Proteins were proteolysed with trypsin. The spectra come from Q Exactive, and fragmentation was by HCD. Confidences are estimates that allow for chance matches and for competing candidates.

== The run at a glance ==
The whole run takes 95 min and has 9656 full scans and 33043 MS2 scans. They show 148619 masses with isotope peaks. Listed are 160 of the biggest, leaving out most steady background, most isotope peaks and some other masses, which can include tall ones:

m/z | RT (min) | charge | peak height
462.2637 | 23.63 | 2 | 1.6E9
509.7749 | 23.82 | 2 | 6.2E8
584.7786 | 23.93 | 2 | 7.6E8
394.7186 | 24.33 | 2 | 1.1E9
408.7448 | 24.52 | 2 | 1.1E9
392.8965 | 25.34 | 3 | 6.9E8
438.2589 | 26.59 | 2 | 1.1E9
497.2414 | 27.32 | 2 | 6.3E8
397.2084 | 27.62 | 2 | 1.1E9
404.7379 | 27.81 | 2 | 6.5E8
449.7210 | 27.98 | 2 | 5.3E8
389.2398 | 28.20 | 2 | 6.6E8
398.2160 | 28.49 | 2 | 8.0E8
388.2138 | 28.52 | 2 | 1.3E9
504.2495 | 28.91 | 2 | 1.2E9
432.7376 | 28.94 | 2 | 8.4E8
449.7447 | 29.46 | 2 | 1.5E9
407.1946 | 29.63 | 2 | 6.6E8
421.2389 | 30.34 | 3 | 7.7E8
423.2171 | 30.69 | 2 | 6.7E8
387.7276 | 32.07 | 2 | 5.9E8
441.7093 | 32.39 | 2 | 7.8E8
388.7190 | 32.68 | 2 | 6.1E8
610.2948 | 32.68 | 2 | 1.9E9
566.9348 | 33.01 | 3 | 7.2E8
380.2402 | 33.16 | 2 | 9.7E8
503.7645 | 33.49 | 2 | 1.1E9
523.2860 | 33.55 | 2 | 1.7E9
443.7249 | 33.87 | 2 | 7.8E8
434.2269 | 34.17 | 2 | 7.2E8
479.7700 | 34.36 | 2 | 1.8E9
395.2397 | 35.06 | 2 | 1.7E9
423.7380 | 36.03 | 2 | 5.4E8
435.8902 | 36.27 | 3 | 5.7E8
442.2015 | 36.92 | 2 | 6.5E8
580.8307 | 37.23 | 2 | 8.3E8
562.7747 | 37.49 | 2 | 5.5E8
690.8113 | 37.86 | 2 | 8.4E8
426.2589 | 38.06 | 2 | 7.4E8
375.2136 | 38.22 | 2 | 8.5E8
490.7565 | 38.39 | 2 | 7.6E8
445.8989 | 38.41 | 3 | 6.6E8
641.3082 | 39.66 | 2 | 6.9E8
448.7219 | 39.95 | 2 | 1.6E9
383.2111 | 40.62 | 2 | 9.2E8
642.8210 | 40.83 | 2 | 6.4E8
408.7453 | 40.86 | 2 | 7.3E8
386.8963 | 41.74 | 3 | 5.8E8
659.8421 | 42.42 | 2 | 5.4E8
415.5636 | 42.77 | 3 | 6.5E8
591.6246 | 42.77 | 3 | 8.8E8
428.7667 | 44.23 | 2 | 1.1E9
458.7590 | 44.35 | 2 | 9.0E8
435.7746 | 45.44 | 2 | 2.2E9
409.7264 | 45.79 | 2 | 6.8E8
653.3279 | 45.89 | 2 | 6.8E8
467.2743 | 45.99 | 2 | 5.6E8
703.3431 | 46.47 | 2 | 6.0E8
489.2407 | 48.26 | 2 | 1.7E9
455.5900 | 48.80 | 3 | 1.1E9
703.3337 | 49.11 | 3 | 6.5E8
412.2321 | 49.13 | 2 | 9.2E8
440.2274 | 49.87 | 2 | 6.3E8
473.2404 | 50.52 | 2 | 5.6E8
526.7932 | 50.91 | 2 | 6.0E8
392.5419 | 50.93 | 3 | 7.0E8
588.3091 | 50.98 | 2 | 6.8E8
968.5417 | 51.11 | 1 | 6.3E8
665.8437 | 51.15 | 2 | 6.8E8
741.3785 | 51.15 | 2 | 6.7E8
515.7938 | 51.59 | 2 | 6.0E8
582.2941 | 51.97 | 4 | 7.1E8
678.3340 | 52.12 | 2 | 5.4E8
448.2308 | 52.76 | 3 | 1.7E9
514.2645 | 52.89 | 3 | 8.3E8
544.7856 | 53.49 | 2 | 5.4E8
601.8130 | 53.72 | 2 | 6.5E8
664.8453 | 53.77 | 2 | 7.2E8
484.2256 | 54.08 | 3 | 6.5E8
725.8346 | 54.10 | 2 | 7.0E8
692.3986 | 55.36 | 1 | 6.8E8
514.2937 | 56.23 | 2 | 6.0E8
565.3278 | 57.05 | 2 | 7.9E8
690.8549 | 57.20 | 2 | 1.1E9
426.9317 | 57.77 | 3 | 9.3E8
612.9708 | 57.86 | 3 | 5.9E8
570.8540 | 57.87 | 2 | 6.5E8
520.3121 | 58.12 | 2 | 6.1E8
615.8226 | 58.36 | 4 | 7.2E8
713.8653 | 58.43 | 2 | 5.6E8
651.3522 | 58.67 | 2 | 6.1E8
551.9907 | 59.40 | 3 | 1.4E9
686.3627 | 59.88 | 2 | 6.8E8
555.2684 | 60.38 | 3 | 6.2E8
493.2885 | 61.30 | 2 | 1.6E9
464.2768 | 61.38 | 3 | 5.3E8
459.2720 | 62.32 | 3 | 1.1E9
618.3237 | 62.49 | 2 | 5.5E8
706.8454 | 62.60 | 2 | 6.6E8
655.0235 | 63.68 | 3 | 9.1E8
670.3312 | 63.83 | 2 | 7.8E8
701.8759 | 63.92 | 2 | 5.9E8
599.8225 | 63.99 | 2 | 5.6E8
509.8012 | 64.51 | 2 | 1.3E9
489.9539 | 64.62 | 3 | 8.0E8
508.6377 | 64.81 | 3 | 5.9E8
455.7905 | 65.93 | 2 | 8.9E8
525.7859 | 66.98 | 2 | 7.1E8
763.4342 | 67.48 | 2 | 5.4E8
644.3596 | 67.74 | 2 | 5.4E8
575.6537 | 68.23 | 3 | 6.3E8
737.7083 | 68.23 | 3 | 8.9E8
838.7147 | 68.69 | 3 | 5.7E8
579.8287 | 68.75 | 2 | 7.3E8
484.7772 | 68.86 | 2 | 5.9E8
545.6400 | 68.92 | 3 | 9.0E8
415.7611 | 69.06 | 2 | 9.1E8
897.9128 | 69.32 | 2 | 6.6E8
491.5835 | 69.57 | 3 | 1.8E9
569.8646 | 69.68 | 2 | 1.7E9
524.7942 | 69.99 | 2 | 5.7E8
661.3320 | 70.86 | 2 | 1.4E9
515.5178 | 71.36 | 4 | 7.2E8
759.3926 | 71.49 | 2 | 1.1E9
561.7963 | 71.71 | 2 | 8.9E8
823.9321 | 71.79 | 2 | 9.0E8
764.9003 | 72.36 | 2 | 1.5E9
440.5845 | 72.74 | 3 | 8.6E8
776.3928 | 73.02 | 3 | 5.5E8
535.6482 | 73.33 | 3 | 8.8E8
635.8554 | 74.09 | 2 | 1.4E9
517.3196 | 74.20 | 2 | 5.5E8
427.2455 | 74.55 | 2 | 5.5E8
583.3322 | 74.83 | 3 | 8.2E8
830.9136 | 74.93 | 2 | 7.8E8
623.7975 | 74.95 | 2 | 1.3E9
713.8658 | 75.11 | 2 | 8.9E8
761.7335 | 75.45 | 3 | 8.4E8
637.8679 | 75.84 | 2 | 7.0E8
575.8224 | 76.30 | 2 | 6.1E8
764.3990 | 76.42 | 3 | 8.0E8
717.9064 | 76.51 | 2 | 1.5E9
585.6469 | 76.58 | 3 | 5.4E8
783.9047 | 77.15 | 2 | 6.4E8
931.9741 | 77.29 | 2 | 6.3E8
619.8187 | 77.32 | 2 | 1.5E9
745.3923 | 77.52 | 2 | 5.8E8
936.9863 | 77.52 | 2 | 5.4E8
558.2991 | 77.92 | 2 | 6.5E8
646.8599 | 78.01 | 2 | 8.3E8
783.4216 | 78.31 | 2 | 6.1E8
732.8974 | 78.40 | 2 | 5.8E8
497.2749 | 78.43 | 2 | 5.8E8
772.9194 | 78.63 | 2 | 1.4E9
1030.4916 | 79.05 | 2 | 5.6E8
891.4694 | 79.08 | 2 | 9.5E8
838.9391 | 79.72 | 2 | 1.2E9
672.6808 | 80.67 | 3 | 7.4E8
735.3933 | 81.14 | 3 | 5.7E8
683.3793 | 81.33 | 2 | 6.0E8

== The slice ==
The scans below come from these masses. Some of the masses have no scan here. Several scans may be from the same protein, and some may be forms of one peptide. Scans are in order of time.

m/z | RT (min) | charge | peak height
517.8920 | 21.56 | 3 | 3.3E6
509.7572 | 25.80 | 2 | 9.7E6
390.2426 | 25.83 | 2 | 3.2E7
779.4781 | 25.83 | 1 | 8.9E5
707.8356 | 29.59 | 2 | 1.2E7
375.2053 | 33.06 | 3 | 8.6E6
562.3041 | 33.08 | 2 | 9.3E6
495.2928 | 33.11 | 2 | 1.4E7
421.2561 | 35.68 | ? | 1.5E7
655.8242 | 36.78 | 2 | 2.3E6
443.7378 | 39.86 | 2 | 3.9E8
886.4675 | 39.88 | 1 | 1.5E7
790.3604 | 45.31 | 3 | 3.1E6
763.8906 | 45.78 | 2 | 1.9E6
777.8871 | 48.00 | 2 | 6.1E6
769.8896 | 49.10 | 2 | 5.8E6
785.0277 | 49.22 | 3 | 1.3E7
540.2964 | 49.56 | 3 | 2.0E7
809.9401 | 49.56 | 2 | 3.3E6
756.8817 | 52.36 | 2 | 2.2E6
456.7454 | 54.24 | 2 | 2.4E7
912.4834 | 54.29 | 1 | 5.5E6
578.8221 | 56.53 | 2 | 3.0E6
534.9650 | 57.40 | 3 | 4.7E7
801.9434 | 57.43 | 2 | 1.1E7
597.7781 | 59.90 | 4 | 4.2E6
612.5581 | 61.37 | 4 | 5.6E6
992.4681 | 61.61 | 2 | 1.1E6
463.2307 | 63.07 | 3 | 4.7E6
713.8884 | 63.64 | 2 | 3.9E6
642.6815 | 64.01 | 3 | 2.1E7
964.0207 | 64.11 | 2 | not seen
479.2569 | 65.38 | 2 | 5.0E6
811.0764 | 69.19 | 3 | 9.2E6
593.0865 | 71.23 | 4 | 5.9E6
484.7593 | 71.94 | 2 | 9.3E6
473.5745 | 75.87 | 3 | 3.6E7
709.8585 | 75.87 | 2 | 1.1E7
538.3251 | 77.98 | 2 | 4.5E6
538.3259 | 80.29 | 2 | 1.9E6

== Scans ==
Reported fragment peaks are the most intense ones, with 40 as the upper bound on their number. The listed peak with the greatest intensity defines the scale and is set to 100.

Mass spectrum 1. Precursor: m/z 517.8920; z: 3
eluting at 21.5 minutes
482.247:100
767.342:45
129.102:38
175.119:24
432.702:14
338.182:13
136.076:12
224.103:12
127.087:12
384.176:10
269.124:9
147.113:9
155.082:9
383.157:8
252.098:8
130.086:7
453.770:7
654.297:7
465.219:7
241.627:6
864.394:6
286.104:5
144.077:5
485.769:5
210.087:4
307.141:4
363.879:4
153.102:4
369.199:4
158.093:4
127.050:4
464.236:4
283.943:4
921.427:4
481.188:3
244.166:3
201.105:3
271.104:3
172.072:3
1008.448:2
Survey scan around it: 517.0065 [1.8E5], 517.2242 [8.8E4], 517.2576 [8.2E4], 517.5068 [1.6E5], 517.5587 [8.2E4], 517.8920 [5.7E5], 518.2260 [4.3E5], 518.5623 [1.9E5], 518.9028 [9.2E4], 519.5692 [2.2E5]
Candidates, best first:
#1 NGPMGSSGPP(ox)GDP(ox)GHR	0.75
Labelled peaks:
127.087	int. GP-CO
144.077	a2
155.082	int. GP
158.093	y1-NH3
172.072	b2
175.119	y1
241.627	y4++
252.098	b3-NH3
269.124	b3
286.104	int. P(ox)GD
369.199	y3
383.157	int. PP(ox)GD
384.176	y7++
432.702	y8++
464.236	y4-H2O
465.219	y4-NH3
482.247	y4
654.297	y6
767.342	y7
864.394	y8
1008.448	y10

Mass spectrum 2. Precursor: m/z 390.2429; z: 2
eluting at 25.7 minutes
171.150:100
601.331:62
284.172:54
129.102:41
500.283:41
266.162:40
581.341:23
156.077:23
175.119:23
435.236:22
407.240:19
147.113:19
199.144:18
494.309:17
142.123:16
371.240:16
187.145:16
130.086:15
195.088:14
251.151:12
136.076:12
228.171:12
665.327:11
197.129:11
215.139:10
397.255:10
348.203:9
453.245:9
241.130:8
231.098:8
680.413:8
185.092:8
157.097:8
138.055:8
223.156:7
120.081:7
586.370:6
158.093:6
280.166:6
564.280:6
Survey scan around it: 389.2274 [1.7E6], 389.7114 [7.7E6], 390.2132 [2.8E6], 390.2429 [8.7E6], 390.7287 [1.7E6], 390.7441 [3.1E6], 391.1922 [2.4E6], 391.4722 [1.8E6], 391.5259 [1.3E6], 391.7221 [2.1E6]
Candidates, best first:
#1 VVSPLHK	0.99
Labelled peaks:
129.102	y1-H2O
130.086	y1-NH3
147.113	y1
171.150	a2
199.144	b2
266.162	y2-H2O
284.172	y2
348.203	int. PLH
397.255	y3
435.236	int. SPLH
494.309	y4
581.341	y5
680.413	y6

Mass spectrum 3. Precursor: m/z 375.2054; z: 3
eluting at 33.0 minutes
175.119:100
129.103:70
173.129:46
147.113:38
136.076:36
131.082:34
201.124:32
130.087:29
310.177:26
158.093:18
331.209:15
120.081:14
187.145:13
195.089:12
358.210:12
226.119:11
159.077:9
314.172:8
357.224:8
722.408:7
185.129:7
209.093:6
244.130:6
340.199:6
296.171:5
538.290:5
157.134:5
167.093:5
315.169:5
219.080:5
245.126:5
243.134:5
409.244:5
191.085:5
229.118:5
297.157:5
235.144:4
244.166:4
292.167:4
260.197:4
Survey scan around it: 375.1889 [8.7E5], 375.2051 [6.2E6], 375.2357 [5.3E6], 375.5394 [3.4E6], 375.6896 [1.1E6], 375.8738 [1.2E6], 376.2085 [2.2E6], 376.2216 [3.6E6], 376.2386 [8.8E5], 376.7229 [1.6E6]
Candidates, best first:
#1 SADKALEVYK	0.99
Labelled peaks:
129.103	y1-H2O
130.087	y1-NH3
131.082	a2
136.076	Imm-Y
147.113	y1
159.077	b2
292.167	y2-H2O
310.177	y2
314.172	int. ALE
315.169	int. ADK
409.244	y3
538.290	y4
722.408	y6

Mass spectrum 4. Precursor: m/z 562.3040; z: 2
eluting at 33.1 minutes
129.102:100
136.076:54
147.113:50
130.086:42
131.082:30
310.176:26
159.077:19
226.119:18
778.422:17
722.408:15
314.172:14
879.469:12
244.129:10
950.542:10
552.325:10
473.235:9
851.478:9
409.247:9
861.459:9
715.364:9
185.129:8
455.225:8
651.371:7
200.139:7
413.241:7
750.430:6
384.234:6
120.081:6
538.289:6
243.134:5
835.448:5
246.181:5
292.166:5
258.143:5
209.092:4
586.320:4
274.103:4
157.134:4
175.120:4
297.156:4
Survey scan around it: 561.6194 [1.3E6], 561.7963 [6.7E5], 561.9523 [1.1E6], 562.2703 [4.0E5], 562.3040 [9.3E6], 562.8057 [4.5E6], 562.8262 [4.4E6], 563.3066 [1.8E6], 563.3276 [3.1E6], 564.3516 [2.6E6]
The same neutral mass as scan 3, in a different charge state and at about the same time. Recurring here: that scan's b2, y1, y2, y3, y4 and y6.
Candidates, best first:
#1 SADKALEVYK	0.99
Labelled peaks:
129.102	y1-H2O
130.086	y1-NH3
131.082	a2
136.076	Imm-Y
147.113	y1
157.134	int. AL-CO
159.077	b2
185.129	int. AL
200.139	int. KA
243.134	int. LE
244.129	int. DK
274.103	b3
292.166	y2-H2O
310.176	y2
314.172	int. ALE
409.247	y3
413.241	int. ALEV
455.225	b5-H2O
473.235	b5
538.289	y4
586.320	b6
651.371	y5
715.364	b7
722.408	y6

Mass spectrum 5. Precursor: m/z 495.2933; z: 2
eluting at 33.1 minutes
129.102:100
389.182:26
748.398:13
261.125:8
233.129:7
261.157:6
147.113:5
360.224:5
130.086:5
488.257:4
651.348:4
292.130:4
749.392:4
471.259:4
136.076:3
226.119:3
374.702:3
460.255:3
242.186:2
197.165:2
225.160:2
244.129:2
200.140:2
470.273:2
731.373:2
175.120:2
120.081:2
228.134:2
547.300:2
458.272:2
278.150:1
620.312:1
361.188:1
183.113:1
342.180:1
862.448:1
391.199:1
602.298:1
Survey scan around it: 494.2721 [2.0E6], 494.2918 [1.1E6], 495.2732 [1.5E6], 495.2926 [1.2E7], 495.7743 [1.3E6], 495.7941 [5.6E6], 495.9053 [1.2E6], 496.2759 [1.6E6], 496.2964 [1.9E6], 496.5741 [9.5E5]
Candidates, best first:
#1 KINNM(ox)IIK	0.45
Labelled peaks:
129.102	y1-H2O
130.086	y1-NH3
147.113	y1
225.160	b2-NH3
242.186	b2
374.702	y6++
470.273	b4
731.373	y6-NH3
748.398	y6

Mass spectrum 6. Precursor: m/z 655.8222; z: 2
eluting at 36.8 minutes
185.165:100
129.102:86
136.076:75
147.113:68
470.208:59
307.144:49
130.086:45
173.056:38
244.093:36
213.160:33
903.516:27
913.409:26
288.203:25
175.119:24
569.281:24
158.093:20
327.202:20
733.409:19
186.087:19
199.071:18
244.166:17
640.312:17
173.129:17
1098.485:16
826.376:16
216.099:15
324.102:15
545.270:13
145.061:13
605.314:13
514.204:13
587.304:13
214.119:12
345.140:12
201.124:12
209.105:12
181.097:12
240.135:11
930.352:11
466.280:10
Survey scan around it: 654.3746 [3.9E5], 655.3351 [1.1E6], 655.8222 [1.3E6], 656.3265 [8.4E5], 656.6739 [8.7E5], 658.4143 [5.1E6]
Candidates, best first:
#1 LVNASGEAVYC(cam)K	0.99
Labelled peaks:
129.102	y1-H2O
130.086	y1-NH3
136.076	Imm-Y
145.061	int. SG
147.113	y1
158.093	int. NA-CO
185.165	a2
186.087	int. NA
213.160	b2
214.119	int. VN
216.099	int. ASG
307.144	y2
324.102	int. YC(cam)
327.202	b3
345.140	int. ASGE
470.208	y3
569.281	y4
640.312	y5
826.376	y7
913.409	y8
1098.485	y10

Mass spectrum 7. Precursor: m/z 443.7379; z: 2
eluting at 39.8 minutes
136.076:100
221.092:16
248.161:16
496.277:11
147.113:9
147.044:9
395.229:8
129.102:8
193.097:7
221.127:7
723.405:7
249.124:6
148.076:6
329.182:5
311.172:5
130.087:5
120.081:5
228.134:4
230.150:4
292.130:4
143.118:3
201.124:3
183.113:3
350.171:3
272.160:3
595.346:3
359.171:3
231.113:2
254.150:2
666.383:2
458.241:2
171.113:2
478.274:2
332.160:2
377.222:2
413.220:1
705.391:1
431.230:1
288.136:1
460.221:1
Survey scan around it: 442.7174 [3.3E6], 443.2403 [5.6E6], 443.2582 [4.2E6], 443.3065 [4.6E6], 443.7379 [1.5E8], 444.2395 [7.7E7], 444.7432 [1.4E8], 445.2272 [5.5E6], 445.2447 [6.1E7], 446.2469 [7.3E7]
Candidates, best first:
#1 YGAVTFTK	0.99
Labelled peaks:
120.081	Imm-F
129.102	y1-H2O
130.087	y1-NH3
136.076	Imm-Y
143.118	int. AV-CO
147.113	y1
171.113	int. AV
183.113	int. VT-H2O
193.097	a2
201.124	int. VT
221.092	b2
221.127	int. TF-CO
228.134	int. GAV
230.150	y2-H2O
231.113	int. TF-H2O
248.161	y2
249.124	int. TF
254.150	int. AVT-H2O
272.160	int. AVT
292.130	b3
329.182	int. GAVT
332.160	int. TFT-H2O
350.171	int. TFT
377.222	y3-H2O
395.229	y3
496.277	y4
595.346	y5
666.383	y6
705.391	y7-H2O
723.405	y7

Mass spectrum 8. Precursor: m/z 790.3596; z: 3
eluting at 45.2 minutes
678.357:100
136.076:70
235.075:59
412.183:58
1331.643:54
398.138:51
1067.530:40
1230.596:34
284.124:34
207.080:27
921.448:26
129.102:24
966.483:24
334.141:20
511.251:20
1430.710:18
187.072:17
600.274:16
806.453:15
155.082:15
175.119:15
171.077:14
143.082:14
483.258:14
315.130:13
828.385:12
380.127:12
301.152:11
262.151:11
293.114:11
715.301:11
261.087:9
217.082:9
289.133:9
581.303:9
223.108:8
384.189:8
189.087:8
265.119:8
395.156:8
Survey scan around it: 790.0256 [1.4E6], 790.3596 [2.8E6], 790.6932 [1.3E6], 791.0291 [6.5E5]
Candidates, best first:
#1 M(ox)SYEPGEQVTYTC(cam)KPGYVSR with an M+1 precursor	0.99
Labelled peaks:
136.076	Imm-Y
155.082	int. PG
171.077	b2-CH4SO
175.119	y1
187.072	int. GE
207.080	a2
235.075	b2
262.151	y2
265.119	int. TY
284.124	int. EPG
289.133	int. C(cam)K
293.114	int. YE
315.130	int. GEQ
334.141	b3-CH4SO
380.127	b3-H2O
398.138	b3
412.183	int. PGEQ
511.251	int. PGEQV
581.303	y5
678.357	y6
806.453	y7
921.448	y16++
966.483	y8
1067.530	y9
1230.596	y10
1331.643	y11
1430.710	y12

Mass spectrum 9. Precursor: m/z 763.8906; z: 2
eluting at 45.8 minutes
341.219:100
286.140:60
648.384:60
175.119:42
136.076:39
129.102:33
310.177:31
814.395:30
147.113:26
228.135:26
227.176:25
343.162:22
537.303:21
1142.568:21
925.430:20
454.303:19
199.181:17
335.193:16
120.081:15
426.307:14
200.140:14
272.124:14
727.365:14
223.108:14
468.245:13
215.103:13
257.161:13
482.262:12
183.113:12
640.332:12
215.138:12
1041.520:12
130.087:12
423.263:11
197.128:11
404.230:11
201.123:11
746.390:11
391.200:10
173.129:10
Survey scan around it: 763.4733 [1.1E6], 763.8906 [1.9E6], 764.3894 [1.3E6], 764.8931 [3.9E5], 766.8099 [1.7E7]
Candidates, best first:
#1 AAE(me)VTVQSSGTFSTK	0.90
Labelled peaks:
120.081	Imm-F
129.102	y1-H2O
130.087	y1-NH3
147.113	y1
286.140	b3
335.193	y3
468.245	b5-H2O
482.262	y4
640.332	y6
727.365	y7
814.395	y8
925.430	y9-NH3
1041.520	y10
1142.568	y11

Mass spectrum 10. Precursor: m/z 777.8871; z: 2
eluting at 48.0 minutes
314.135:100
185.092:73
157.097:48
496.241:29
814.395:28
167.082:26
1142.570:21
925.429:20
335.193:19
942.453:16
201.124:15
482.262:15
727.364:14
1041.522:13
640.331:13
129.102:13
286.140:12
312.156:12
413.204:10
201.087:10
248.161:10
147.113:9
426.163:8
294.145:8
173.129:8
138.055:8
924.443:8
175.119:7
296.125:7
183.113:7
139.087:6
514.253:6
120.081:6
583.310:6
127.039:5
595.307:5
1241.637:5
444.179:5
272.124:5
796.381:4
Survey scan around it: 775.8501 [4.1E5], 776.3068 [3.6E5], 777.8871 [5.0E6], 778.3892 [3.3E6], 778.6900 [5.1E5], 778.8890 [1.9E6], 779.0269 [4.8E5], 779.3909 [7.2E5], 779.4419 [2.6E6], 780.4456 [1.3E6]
Relative to scan 9, the neutral mass is about 27.99 Da heavier. Shared peaks include that scan's y1, y3, y4, y6, y7, y8, y10 and y11. Shifted by that mass: scan 9's b3 to 314.135.
Candidates, best first:
#1 (ac)-AAEVTVQSSGTFSTK	0.85
Labelled peaks:
120.081	Imm-F
129.102	y1-H2O
147.113	y1
157.097	a2
167.082	b2-H2O
173.129	int. VT-CO
183.113	int. VT-H2O
185.092	b2
201.087	int. AE
201.124	int. VT
248.161	y2
286.140	a3
296.125	b3-H2O
314.135	b3
335.193	y3
413.204	b4
482.262	y4
496.241	b5-H2O
514.253	b5
583.310	y5
595.307	b6-H2O
640.331	y6
727.364	y7
796.381	y8-H2O
814.395	y8
924.443	y9-H2O
925.429	y9-NH3
942.453	y9
1041.522	y10
1142.570	y11
1241.637	y12

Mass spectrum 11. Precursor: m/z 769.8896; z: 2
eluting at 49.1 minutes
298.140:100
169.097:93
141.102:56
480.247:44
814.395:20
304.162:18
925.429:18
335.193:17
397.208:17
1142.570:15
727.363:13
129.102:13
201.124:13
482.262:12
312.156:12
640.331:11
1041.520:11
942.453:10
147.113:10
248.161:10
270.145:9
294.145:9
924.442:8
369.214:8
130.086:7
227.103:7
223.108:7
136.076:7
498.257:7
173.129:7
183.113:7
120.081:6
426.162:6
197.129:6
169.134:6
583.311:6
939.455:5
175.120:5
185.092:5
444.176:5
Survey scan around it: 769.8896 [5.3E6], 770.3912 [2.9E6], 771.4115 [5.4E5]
Compared with scan 9, this peptide measures about 12.00 Da heavier. Recurring here: scan 9's y1, y3, y4, y6, y7, y8, y10 and y11. Shifted by that mass: scan 9's b3 to 298.140.
Candidates, best first:
#1 (+26)-AAEVTVQSSGTFSTK	0.90
Labelled peaks:
120.081	Imm-F
129.102	y1-H2O
130.086	y1-NH3
141.102	a2
147.113	y1
169.097	b2
173.129	int. VT-CO
183.113	int. VT-H2O
201.124	int. VT
248.161	y2
270.145	a3
298.140	b3
335.193	y3
369.214	a4
397.208	b4
480.247	b5-H2O
482.262	y4
498.257	b5
583.311	y5
640.331	y6
727.363	y7
814.395	y8
924.442	y9-H2O
925.429	y9-NH3
942.453	y9
1041.520	y10
1142.570	y11

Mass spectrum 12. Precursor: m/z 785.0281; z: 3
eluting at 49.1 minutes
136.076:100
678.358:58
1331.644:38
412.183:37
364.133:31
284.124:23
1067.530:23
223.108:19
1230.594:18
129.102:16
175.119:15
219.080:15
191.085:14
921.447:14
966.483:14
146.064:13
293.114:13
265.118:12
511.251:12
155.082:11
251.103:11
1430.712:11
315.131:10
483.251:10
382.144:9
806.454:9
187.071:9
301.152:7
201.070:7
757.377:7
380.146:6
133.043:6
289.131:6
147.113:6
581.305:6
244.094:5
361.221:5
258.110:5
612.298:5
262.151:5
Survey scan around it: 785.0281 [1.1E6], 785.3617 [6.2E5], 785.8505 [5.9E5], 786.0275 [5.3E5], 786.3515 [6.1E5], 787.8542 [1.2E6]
Candidates, best first:
#1 MSYEPGEQVTYTC(cam)KPGYVSR with an M+1 precursor	0.99
Labelled peaks:
133.043	Imm-C(cam)
136.076	Imm-Y
155.082	int. PG
175.119	y1
187.071	int. GE
191.085	a2
201.070	b2-H2O
219.080	b2
223.108	int. SY-CO
251.103	int. SY
258.110	int. EQ
262.151	y2
265.118	int. TY
284.124	int. EPG
289.131	int. C(cam)K
293.114	int. YE
315.131	int. GEQ
361.221	y3
364.133	b3-H2O
380.146	int. SYE
382.144	b3
412.183	int. PGEQ
511.251	int. PGEQV
581.305	y5
612.298	int. PGEQVT
678.358	y6
806.454	y7
921.447	y16++
966.483	y8
1067.530	y9
1230.594	y10
1331.644	y11
1430.712	y12

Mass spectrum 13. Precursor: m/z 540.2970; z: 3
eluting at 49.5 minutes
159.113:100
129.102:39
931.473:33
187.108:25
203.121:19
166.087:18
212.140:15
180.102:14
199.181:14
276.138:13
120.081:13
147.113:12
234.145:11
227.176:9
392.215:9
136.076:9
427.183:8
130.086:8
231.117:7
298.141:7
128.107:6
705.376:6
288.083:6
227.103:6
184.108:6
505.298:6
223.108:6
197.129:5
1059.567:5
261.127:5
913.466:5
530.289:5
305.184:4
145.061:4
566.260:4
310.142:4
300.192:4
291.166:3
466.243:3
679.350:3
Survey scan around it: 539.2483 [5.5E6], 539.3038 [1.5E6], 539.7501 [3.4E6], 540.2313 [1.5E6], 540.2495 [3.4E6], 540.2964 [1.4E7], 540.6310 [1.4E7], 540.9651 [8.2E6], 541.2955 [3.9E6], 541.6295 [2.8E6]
Candidates, best first:
#1 SVLLM(ox)KPEAELSASK	0.99
Labelled peaks:
129.102	y1-H2O
130.086	y1-NH3
147.113	y1
159.113	a2
187.108	b2
199.181	int. LL-CO
227.103	int. PE
227.176	int. LL
234.145	y2
261.127	int. LM(ox)
276.138	int. M(ox)K
298.141	int. PEA
300.192	b3
305.184	y3
392.215	y4
427.183	int. PEAE
466.243	y9++
505.298	y5
530.289	y10++
705.376	y7
913.466	y9-H2O
931.473	y9
1059.567	y10

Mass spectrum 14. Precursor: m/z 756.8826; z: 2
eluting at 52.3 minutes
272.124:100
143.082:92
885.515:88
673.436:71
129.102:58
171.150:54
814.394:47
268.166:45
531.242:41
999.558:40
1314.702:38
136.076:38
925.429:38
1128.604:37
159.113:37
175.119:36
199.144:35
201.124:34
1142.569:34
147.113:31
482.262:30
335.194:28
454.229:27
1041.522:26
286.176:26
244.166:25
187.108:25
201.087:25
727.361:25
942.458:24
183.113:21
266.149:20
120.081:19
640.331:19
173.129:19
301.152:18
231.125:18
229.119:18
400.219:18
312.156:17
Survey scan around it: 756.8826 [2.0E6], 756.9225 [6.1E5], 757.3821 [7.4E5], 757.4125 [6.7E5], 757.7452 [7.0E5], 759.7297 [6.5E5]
Relative to scan 9, this peptide measures about 14.02 Da lighter. The peaks in common include that scan's y1, y3, y4, y6, y7, y8, y10 and y11. Moved by the same mass: that scan's b3 to 272.124.
Candidates, best first:
#1 AAEVTVQSSGTFSTK	0.99
Labelled peaks:
120.081	Imm-F
129.102	y1-H2O
143.082	b2
147.113	y1
272.124	b3
335.194	y3
454.229	b5-H2O
482.262	y4
640.331	y6
727.361	y7
814.394	y8
925.429	y9-NH3
942.458	y9
1041.522	y10
1142.569	y11

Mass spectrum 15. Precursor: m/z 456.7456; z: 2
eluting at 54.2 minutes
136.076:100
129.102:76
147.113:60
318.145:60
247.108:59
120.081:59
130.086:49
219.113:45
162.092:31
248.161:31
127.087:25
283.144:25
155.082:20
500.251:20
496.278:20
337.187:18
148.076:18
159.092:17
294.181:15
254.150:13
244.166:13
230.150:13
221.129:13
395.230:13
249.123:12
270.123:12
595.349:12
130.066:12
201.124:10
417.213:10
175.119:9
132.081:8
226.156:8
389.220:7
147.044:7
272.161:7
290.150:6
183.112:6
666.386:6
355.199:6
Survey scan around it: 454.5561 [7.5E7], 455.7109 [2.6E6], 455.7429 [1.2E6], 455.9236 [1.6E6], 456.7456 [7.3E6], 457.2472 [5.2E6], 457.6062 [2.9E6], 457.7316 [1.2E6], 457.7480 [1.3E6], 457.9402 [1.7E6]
Against scan 7, the neutral mass is about 26.02 Da heavier. Recurring here: that scan's y1, y2, y3, y4, y5 and y6. Moved by the same mass: that scan's b2 to 247.108, b3 to 318.145.
Candidates, best first:
#1 (+26)-YGAVTFTK	0.90
Labelled peaks:
120.081	Imm-F
129.102	y1-H2O
130.086	y1-NH3
136.076	Imm-Y
147.113	y1
162.092	a1
183.112	int. VT-H2O
201.124	int. VT
219.113	a2
221.129	int. TF-CO
230.150	y2-H2O
247.108	b2
248.161	y2
249.123	int. TF
254.150	int. AVT-H2O
272.161	int. AVT
290.150	a3
318.145	b3
389.220	a4
395.230	y3
417.213	b4
496.278	y4
500.251	b5-H2O
595.349	y5
666.386	y6

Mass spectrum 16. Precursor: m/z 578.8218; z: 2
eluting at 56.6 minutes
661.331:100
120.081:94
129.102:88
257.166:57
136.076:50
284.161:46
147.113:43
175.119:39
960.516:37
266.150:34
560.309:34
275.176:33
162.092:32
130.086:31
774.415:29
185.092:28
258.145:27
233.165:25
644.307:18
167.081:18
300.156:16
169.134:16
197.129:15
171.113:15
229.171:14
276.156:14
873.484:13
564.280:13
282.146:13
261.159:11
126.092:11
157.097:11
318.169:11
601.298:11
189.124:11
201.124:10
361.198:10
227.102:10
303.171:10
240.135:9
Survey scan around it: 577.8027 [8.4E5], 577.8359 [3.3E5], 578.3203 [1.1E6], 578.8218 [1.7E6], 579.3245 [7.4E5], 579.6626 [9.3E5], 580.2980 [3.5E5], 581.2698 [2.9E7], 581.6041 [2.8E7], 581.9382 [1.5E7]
Candidates, best first:
#1 VPSVLPPYER	0.99
Labelled peaks:
136.076	Imm-Y
169.134	a2
175.119	y1
197.129	b2
266.150	b3-H2O
284.161	b3
564.280	y4
644.307	y5-NH3
661.331	y5
774.415	y6
873.484	y7
960.516	y8

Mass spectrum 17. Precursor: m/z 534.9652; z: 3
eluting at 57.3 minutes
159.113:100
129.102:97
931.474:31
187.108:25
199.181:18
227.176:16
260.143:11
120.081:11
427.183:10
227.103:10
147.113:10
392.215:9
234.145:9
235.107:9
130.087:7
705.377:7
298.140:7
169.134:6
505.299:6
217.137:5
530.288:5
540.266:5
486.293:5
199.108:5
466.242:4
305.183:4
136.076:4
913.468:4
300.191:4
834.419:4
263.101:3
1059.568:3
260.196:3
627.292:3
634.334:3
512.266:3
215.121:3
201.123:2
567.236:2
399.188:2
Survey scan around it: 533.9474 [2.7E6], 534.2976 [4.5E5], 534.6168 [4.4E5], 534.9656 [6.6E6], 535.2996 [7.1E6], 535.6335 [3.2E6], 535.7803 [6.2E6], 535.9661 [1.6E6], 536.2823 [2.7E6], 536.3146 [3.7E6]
Relative to scan 13, the neutral mass is about 16.00 Da lighter. The peaks in common include scan 13's y3, y4, y5, y7, y9, y9++, y10 and y10++.
Candidates, best first:
#1 SVLLMKPEAELSASK	0.99
Labelled peaks:
129.102	y1-H2O
130.087	y1-NH3
147.113	y1
159.113	a2
187.108	b2
199.108	int. PE-CO
199.181	int. LL-CO
201.123	int. LS
227.103	int. PE
227.176	int. LL
234.145	y2
260.143	int. MK
298.140	int. PEA
300.191	b3
305.183	y3
392.215	y4
427.183	int. PEAE
466.242	y9++
505.299	y5
530.288	y10++
540.266	int. PEAEL
705.377	y7
834.419	y8
913.468	y9-H2O
931.474	y9
1059.568	y10

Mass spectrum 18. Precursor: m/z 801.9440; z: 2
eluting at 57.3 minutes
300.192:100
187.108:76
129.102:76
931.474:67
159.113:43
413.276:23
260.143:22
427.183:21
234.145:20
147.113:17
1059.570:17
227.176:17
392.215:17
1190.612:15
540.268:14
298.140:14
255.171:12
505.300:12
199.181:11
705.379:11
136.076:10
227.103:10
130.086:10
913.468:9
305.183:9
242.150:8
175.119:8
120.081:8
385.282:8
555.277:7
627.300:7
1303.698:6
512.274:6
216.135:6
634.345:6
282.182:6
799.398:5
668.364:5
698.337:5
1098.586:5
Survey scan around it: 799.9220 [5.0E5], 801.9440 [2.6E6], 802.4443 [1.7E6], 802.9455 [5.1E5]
Same neutral mass as scan 17, at another charge and at about the same time. The peaks in common include scan 17's y1, y2, y3, y4, y5, y7, y9 and y10.
Candidates, best first:
#1 SVLLMKPEAELSASK	0.99
Labelled peaks:
129.102	y1-H2O
130.086	y1-NH3
147.113	y1
159.113	a2
187.108	b2
199.181	int. LL-CO
216.135	y2-H2O
227.103	int. PE
227.176	int. LL
234.145	y2
260.143	int. MK
282.182	b3-H2O
298.140	int. PEA
300.192	b3
305.183	y3
385.282	a4
392.215	y4
413.276	b4
427.183	int. PEAE
505.300	y5
540.268	int. PEAEL
627.300	int. PEAELS
634.345	y6
705.379	y7
913.468	y9-H2O
931.474	y9
1059.570	y10
1098.586	b10
1190.612	y11
1303.698	y12

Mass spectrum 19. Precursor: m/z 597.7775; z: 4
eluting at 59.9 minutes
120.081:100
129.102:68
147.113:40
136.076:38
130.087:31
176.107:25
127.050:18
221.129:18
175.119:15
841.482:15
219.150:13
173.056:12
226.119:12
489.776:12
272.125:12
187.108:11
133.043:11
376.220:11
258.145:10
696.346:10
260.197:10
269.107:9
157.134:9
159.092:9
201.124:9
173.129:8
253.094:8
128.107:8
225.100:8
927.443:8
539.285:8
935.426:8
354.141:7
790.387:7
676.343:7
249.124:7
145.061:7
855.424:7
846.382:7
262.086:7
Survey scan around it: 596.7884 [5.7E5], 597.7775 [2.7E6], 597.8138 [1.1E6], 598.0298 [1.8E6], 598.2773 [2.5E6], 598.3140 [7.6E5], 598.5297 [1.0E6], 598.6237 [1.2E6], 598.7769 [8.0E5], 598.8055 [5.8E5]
Candidates, best first:
#1 GDVFTC(cam)SVMHE(me)ALHNHYTQK	0.35
Labelled peaks:
120.081	Imm-F
129.102	y1-H2O
130.087	y1-NH3
133.043	Imm-C(cam)
136.076	Imm-Y
145.061	a2
147.113	y1
173.056	b2
187.108	int. SV
221.129	int. FT-CO
226.119	y5+++
249.124	int. FT
258.145	y2-NH3
262.086	int. TC(cam)
269.107	int. MH
272.125	b3
376.220	y3
539.285	y4
676.343	y5
696.346	y11++
790.387	y6
927.443	y7

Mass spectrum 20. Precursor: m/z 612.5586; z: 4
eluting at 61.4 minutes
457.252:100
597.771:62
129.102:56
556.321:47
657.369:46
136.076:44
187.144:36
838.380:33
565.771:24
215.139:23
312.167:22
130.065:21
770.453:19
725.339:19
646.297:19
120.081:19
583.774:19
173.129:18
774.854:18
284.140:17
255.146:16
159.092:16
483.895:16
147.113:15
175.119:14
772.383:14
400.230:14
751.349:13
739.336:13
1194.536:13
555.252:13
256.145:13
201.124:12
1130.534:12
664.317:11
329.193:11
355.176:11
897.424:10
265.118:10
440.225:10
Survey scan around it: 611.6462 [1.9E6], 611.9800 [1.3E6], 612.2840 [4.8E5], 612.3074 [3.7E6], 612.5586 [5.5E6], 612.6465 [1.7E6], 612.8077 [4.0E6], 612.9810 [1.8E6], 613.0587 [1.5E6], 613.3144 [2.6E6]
Candidates, best first:
#1 DGRPEIQM(ox)HNPWAQLTVGAGPR with an M+1 precursor	0.95
Labelled peaks:
159.092	Imm-W
173.129	int. TV-CO
175.119	y1
187.144	int. LT-CO
201.124	int. TV
215.139	int. LT
255.146	y2-NH3
256.145	int. PW-CO
284.140	int. PW
312.167	y3-NH3
329.193	y3
355.176	int. PWA
400.230	y4
440.225	y5-NH3
457.252	y5
555.252	b5
556.321	y6
597.771	b10++
646.297	b11++
657.369	y7
739.336	b12++
770.453	y8
774.854	b13++
1130.534	b10-CH4SO
1194.536	b10

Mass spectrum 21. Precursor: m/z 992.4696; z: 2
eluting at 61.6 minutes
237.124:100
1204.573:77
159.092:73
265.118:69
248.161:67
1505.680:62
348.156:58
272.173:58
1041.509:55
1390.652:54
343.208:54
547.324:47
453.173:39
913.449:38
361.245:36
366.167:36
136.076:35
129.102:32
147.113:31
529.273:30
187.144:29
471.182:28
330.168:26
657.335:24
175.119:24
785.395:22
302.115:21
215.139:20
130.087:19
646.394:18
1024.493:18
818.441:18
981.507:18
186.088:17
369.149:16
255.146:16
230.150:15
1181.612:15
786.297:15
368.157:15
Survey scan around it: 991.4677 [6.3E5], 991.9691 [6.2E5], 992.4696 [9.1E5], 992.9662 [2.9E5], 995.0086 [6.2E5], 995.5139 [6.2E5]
Candidates, best first:
#1 TYTIDWYQQQQGEAPR	0.99
Labelled peaks:
136.076	Imm-Y
159.092	Imm-W
175.119	y1
186.088	int. QG
187.144	int. TI-CO
215.139	int. TI
237.124	a2
255.146	y2-NH3
265.118	b2
272.173	y2
302.115	int. DW
330.168	int. TID
343.208	y3
348.156	b3-H2O
366.167	b3
529.273	y5
657.335	y6
785.395	y7
913.449	y8
1041.509	y9
1204.573	y10
1390.652	y11
1505.680	y12

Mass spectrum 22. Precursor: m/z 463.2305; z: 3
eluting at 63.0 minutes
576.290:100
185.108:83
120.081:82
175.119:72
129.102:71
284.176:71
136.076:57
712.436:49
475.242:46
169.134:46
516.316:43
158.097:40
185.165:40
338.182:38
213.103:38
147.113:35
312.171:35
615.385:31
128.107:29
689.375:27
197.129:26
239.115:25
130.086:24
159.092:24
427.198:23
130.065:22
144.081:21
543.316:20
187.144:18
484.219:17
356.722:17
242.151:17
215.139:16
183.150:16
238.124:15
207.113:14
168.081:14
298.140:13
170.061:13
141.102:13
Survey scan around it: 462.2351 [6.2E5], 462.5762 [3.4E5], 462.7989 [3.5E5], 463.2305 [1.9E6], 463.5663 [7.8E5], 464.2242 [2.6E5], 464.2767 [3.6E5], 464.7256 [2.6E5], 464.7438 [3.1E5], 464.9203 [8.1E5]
Candidates, best first:
#1 (+26)-VWDGNTLTHYR	0.90
Labelled peaks:
136.076	Imm-Y
159.092	Imm-W
175.119	y1
238.124	y3++
284.176	a2
312.171	b2
338.182	y2
427.198	b3
475.242	y3
484.219	b4
576.290	y4
689.375	y5

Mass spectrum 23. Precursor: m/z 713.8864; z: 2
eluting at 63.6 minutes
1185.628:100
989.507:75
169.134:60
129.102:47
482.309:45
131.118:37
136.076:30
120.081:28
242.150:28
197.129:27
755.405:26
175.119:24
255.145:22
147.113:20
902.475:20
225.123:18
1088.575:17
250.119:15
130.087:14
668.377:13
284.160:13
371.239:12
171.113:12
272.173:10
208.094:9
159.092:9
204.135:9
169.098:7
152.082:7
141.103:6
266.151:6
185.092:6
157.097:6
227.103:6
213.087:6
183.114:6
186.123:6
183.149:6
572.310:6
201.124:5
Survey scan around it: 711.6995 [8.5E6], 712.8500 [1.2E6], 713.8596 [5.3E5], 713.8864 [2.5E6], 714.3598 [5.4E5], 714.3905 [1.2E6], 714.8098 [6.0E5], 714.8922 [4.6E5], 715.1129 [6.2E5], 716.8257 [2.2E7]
Candidates, best first:
#1 IQPVSFSGEPLPR	0.99
Labelled peaks:
120.081	Imm-F
169.134	int. PV-CO
175.119	y1
197.129	int. PV
225.123	b2-NH3
227.103	int. EP
242.150	b2
255.145	y2-NH3
266.151	int. PVS-H2O
272.173	y2
284.160	int. PVS
482.309	y4
668.377	y6
755.405	y7
902.475	y8
989.507	y9
1088.575	y10
1185.628	y11

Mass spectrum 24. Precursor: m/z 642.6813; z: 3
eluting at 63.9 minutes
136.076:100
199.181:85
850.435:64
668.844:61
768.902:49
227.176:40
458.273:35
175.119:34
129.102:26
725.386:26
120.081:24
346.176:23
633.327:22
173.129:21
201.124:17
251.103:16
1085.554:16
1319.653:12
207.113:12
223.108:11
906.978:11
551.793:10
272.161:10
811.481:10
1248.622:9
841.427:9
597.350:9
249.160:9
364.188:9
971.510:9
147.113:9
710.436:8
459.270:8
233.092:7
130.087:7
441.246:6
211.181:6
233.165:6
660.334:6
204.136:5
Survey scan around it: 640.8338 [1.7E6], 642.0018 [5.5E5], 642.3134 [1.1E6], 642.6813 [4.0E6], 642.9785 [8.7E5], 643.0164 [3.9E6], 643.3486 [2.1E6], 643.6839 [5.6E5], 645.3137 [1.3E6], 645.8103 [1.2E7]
Candidates, best first:
#1 ILYSIAYNC(cam)TLRPVSR	0.99
Labelled peaks:
136.076	Imm-Y
173.129	int. SI-CO
175.119	y1
199.181	a2
201.124	int. SI
223.108	int. YS-CO
227.176	b2
233.092	int. YS-H2O
251.103	int. YS
272.161	int. SIA
346.176	int. LYS-H2O
364.188	int. LYS
441.246	y4-NH3
458.273	y4
551.793	y9++
597.350	y5-NH3
633.327	y10++
660.334	y11-NH3++
668.844	y11++
710.436	y6-NH3
725.386	y12++
768.902	y13++
811.481	y7-NH3
841.427	y14-H2O++
850.435	y14++
906.978	y15++
971.510	y8-NH3
1085.554	y9-NH3
1248.622	y10-NH3
1319.653	y11-NH3

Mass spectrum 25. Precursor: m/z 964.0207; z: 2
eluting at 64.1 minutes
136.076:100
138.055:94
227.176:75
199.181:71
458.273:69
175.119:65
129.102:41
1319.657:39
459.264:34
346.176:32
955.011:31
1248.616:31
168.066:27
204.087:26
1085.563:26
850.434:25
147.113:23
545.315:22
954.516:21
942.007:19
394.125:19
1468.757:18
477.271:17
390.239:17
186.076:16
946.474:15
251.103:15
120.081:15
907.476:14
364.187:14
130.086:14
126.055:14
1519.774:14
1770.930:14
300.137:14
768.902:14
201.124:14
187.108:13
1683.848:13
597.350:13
Candidates, best first:
#1 ILYSIAYNC(cam)TLRPVSR with an M+1 precursor	0.90
Labelled peaks:
136.076	Imm-Y
175.119	y1
187.108	int. VS
199.181	a2
201.124	int. SI
227.176	b2
251.103	int. YS
346.176	int. LYS-H2O
364.187	int. LYS
390.239	b3
458.273	y4
459.264	b4-H2O
477.271	b4
597.350	y5-NH3
768.902	y13++
850.434	y14++
954.516	precursor-H2O++
955.011	precursor-NH3++
1248.616	y10-NH3
1319.657	y11-NH3
1468.757	b12
1519.774	y13-NH3

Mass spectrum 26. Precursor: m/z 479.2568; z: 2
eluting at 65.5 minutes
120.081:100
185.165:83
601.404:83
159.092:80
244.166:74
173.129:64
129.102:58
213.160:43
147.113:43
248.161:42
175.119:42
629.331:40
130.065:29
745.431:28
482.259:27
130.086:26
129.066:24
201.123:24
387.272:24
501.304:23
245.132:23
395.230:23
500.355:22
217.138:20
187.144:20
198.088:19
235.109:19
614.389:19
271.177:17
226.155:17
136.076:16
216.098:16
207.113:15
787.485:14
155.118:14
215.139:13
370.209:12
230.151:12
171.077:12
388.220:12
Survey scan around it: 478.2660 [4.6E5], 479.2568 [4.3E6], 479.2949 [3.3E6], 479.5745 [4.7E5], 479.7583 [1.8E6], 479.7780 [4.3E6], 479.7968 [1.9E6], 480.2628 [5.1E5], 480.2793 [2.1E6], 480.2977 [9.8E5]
Candidates, best first:
#1 GASLFSFTK	0.99
Labelled peaks:
120.081	Imm-F
129.066	b2
129.102	y1-H2O
130.086	y1-NH3
147.113	y1
198.088	b3-H2O
216.098	b3
230.151	y2-H2O
248.161	y2
395.230	y3
482.259	y4
629.331	y5

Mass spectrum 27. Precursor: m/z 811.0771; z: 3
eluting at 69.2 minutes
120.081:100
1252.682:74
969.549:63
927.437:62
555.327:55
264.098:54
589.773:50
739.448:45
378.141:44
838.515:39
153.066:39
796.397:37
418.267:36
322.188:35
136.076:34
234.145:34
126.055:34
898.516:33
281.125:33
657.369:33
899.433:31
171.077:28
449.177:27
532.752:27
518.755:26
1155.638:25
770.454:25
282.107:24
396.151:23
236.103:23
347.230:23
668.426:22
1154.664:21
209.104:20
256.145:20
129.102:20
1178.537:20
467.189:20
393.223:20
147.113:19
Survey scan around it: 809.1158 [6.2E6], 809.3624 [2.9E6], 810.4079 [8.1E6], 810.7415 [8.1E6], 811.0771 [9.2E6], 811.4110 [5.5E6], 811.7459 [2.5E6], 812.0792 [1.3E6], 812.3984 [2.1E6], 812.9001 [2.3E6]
Candidates, best first:
#1 DGRPEIQMHNPWAQLTVGAGPR with an M+1 precursor	0.90
Labelled peaks:
532.752	b9++
589.773	b10++
657.369	y7
770.454	y8
796.397	b7
898.516	y9
927.437	b8
969.549	y10
1155.638	y11
1178.537	b10
1252.682	y12

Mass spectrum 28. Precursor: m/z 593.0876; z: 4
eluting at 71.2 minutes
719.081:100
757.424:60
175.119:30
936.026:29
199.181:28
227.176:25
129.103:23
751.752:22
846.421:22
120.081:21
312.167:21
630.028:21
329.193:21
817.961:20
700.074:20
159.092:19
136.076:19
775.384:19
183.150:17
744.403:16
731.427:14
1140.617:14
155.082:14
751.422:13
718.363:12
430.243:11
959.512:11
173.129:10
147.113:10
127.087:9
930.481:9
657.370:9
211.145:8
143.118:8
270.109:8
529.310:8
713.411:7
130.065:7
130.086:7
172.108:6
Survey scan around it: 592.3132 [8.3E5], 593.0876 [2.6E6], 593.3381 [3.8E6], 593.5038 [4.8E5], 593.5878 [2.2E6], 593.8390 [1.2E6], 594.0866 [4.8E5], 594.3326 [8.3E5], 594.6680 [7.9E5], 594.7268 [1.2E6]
Candidates, best first:
#1 VDGPLPRPQLRPLWSGAVTPGR	0.99
Labelled peaks:
127.087	int. GP-CO
155.082	int. GP
159.092	Imm-W
175.119	y1
183.150	int. PL-CO
211.145	int. PL
270.109	int. DGP
312.167	y3-NH3
329.193	y3
430.243	y4
529.310	y5
630.028	y17+++
657.370	y7
700.074	y19+++
719.081	y20+++
744.403	y8
757.424	y21+++
817.961	y15++
930.481	y9
936.026	y17-NH3++
1140.617	y11

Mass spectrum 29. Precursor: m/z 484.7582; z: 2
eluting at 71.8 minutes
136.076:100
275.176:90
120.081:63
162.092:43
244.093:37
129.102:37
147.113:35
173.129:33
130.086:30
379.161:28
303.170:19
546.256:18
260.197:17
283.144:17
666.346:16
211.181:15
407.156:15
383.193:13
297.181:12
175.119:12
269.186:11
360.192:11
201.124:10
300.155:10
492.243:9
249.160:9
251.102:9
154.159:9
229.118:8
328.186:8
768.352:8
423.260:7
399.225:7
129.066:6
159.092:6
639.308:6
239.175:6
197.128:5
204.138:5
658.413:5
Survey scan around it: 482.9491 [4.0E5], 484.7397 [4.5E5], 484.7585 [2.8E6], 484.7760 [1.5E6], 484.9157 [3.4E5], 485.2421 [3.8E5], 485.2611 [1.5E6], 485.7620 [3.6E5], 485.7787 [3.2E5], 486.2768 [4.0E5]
Candidates, best first:
#1 (+26)-YLGADYIK	0.90
Labelled peaks:
129.066	int. GA
129.102	y1-H2O
130.086	y1-NH3
136.076	Imm-Y
147.113	y1
162.092	a1
244.093	int. GAD
260.197	y2
275.176	a2
303.170	b2
360.192	b3
407.156	int. GADY
423.260	y3
546.256	b5
666.346	y6

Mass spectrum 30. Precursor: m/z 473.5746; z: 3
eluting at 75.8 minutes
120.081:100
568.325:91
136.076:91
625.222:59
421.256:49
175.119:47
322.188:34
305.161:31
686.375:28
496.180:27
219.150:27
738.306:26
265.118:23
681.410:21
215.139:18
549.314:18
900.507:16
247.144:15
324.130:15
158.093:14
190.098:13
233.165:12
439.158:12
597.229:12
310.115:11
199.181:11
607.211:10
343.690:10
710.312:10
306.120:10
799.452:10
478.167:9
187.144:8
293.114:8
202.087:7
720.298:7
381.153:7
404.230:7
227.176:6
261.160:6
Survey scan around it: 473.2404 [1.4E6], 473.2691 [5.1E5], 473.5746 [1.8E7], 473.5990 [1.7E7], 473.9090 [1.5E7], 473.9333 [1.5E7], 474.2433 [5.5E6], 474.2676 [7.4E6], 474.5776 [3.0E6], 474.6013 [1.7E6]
Candidates, best first:
#1 ADHGDELLFVFR	0.99
Labelled peaks:
120.081	Imm-F
158.093	y1-NH3
175.119	y1
199.181	int. LL-CO
219.150	int. FV-CO
227.176	int. LL
233.165	int. LF-CO
247.144	int. FV
261.160	int. LF
305.161	y2-NH3
306.120	b3-H2O
310.115	int. DHG
322.188	y2
324.130	b3
381.153	b4
404.230	y3-NH3
421.256	y3
439.158	int. HGDE
478.167	b5-H2O
496.180	b5
568.325	y4
597.229	a6
607.211	b6-H2O
625.222	b6
681.410	y5
710.312	a7
720.298	b7-H2O
738.306	b7

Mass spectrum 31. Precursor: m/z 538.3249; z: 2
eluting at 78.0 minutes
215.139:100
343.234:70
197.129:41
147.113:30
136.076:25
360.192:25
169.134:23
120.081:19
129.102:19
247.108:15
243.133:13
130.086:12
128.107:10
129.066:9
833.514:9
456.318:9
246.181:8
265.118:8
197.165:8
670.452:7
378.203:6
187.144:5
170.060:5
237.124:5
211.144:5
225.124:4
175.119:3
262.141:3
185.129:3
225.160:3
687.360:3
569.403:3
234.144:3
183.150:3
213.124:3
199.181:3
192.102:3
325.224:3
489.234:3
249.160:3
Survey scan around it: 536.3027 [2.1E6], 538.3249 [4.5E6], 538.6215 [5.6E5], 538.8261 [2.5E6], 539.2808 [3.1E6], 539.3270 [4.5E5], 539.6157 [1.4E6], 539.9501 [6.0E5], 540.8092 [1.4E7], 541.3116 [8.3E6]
Candidates, best first:
#1 (ac)-SIYTLLPVK	0.85
Labelled peaks:
129.102	y1-H2O
130.086	y1-NH3
136.076	Imm-Y
147.113	y1
169.134	int. PV-CO
183.150	int. LP-CO
197.129	int. PV
211.144	int. LP
215.139	a2
225.124	b2-H2O
237.124	int. YT-CO
243.133	b2
246.181	y2
247.108	int. YT-H2O
265.118	int. YT
325.224	y3-H2O
343.234	y3
378.203	a3
456.318	y4
489.234	b4-H2O
569.403	y5
670.452	y6
833.514	y7

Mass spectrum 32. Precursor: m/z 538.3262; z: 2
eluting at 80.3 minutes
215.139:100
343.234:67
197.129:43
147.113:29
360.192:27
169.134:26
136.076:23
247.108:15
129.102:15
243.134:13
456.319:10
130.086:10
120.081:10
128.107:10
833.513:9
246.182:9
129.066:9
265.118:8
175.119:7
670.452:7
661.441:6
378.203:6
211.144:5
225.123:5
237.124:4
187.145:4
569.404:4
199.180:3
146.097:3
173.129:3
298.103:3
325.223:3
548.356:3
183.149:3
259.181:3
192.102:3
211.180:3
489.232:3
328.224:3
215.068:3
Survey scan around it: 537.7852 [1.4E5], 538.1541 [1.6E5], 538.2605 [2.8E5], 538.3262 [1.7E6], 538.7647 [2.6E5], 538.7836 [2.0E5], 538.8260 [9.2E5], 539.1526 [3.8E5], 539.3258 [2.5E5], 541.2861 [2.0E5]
Same precursor as scan 31, but 2 min later. Shared peaks include scan 31's b2, y1, y2, y3, y4, y5, y6 and y7.
Candidates, best first:
#1 (ac)-SIYTLLPVK	0.85
Labelled peaks:
129.102	y1-H2O
130.086	y1-NH3
136.076	Imm-Y
147.113	y1
169.134	int. PV-CO
183.149	int. LP-CO
197.129	int. PV
211.144	int. LP
215.139	a2
225.123	b2-H2O
237.124	int. YT-CO
243.134	b2
246.182	y2
247.108	int. YT-H2O
265.118	int. YT
325.223	y3-H2O
328.224	int. TLL
343.234	y3
378.203	a3
456.319	y4
489.232	b4-H2O
569.404	y5
670.452	y6
833.513	y7

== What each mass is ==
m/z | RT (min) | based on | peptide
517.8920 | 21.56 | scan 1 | NGPMGSSGPP(ox)GDP(ox)GHR (uncertain)
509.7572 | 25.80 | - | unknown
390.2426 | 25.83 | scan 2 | VVSPLHK
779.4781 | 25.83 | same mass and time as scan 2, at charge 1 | VVSPLHK
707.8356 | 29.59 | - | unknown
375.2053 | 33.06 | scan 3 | SADKALEVYK
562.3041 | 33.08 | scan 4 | SADKALEVYK
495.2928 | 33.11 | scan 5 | KINNM(ox)IIK (only a guess)
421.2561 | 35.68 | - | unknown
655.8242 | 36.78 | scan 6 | LVNASGEAVYC(cam)K
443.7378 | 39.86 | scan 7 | YGAVTFTK
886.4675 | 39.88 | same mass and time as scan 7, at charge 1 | YGAVTFTK
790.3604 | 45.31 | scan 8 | M(ox)SYEPGEQVTYTC(cam)KPGYVSR with an M+1 precursor
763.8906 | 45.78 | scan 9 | AAE(me)VTVQSSGTFSTK
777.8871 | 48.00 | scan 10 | (ac)-AAEVTVQSSGTFSTK
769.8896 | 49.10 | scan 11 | (+26)-AAEVTVQSSGTFSTK
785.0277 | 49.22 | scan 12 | MSYEPGEQVTYTC(cam)KPGYVSR with an M+1 precursor
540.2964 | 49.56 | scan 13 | SVLLM(ox)KPEAELSASK
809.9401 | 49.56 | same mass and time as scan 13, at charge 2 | SVLLM(ox)KPEAELSASK
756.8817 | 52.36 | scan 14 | AAEVTVQSSGTFSTK
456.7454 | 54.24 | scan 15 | (+26)-YGAVTFTK
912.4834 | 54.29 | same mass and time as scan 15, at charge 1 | (+26)-YGAVTFTK
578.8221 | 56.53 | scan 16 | VPSVLPPYER
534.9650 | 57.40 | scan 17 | SVLLMKPEAELSASK
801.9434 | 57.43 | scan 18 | SVLLMKPEAELSASK
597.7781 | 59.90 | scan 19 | GDVFTC(cam)SVMHE(me)ALHNHYTQK (only a guess)
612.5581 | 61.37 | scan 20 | DGRPEIQM(ox)HNPWAQLTVGAGPR with an M+1 precursor
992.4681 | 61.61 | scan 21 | TYTIDWYQQQQGEAPR
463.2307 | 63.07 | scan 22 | (+26)-VWDGNTLTHYR
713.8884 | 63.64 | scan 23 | IQPVSFSGEPLPR
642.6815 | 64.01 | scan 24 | ILYSIAYNC(cam)TLRPVSR
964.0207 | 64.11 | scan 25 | ILYSIAYNC(cam)TLRPVSR with an M+1 precursor
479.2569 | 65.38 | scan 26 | GASLFSFTK
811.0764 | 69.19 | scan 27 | DGRPEIQMHNPWAQLTVGAGPR with an M+1 precursor
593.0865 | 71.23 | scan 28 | VDGPLPRPQLRPLWSGAVTPGR
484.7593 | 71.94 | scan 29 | (+26)-YLGADYIK
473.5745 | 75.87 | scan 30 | ADHGDELLFVFR
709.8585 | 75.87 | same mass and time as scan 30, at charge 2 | ADHGDELLFVFR
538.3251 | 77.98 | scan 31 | (ac)-SIYTLLPVK
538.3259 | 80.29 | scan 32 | (ac)-SIYTLLPVK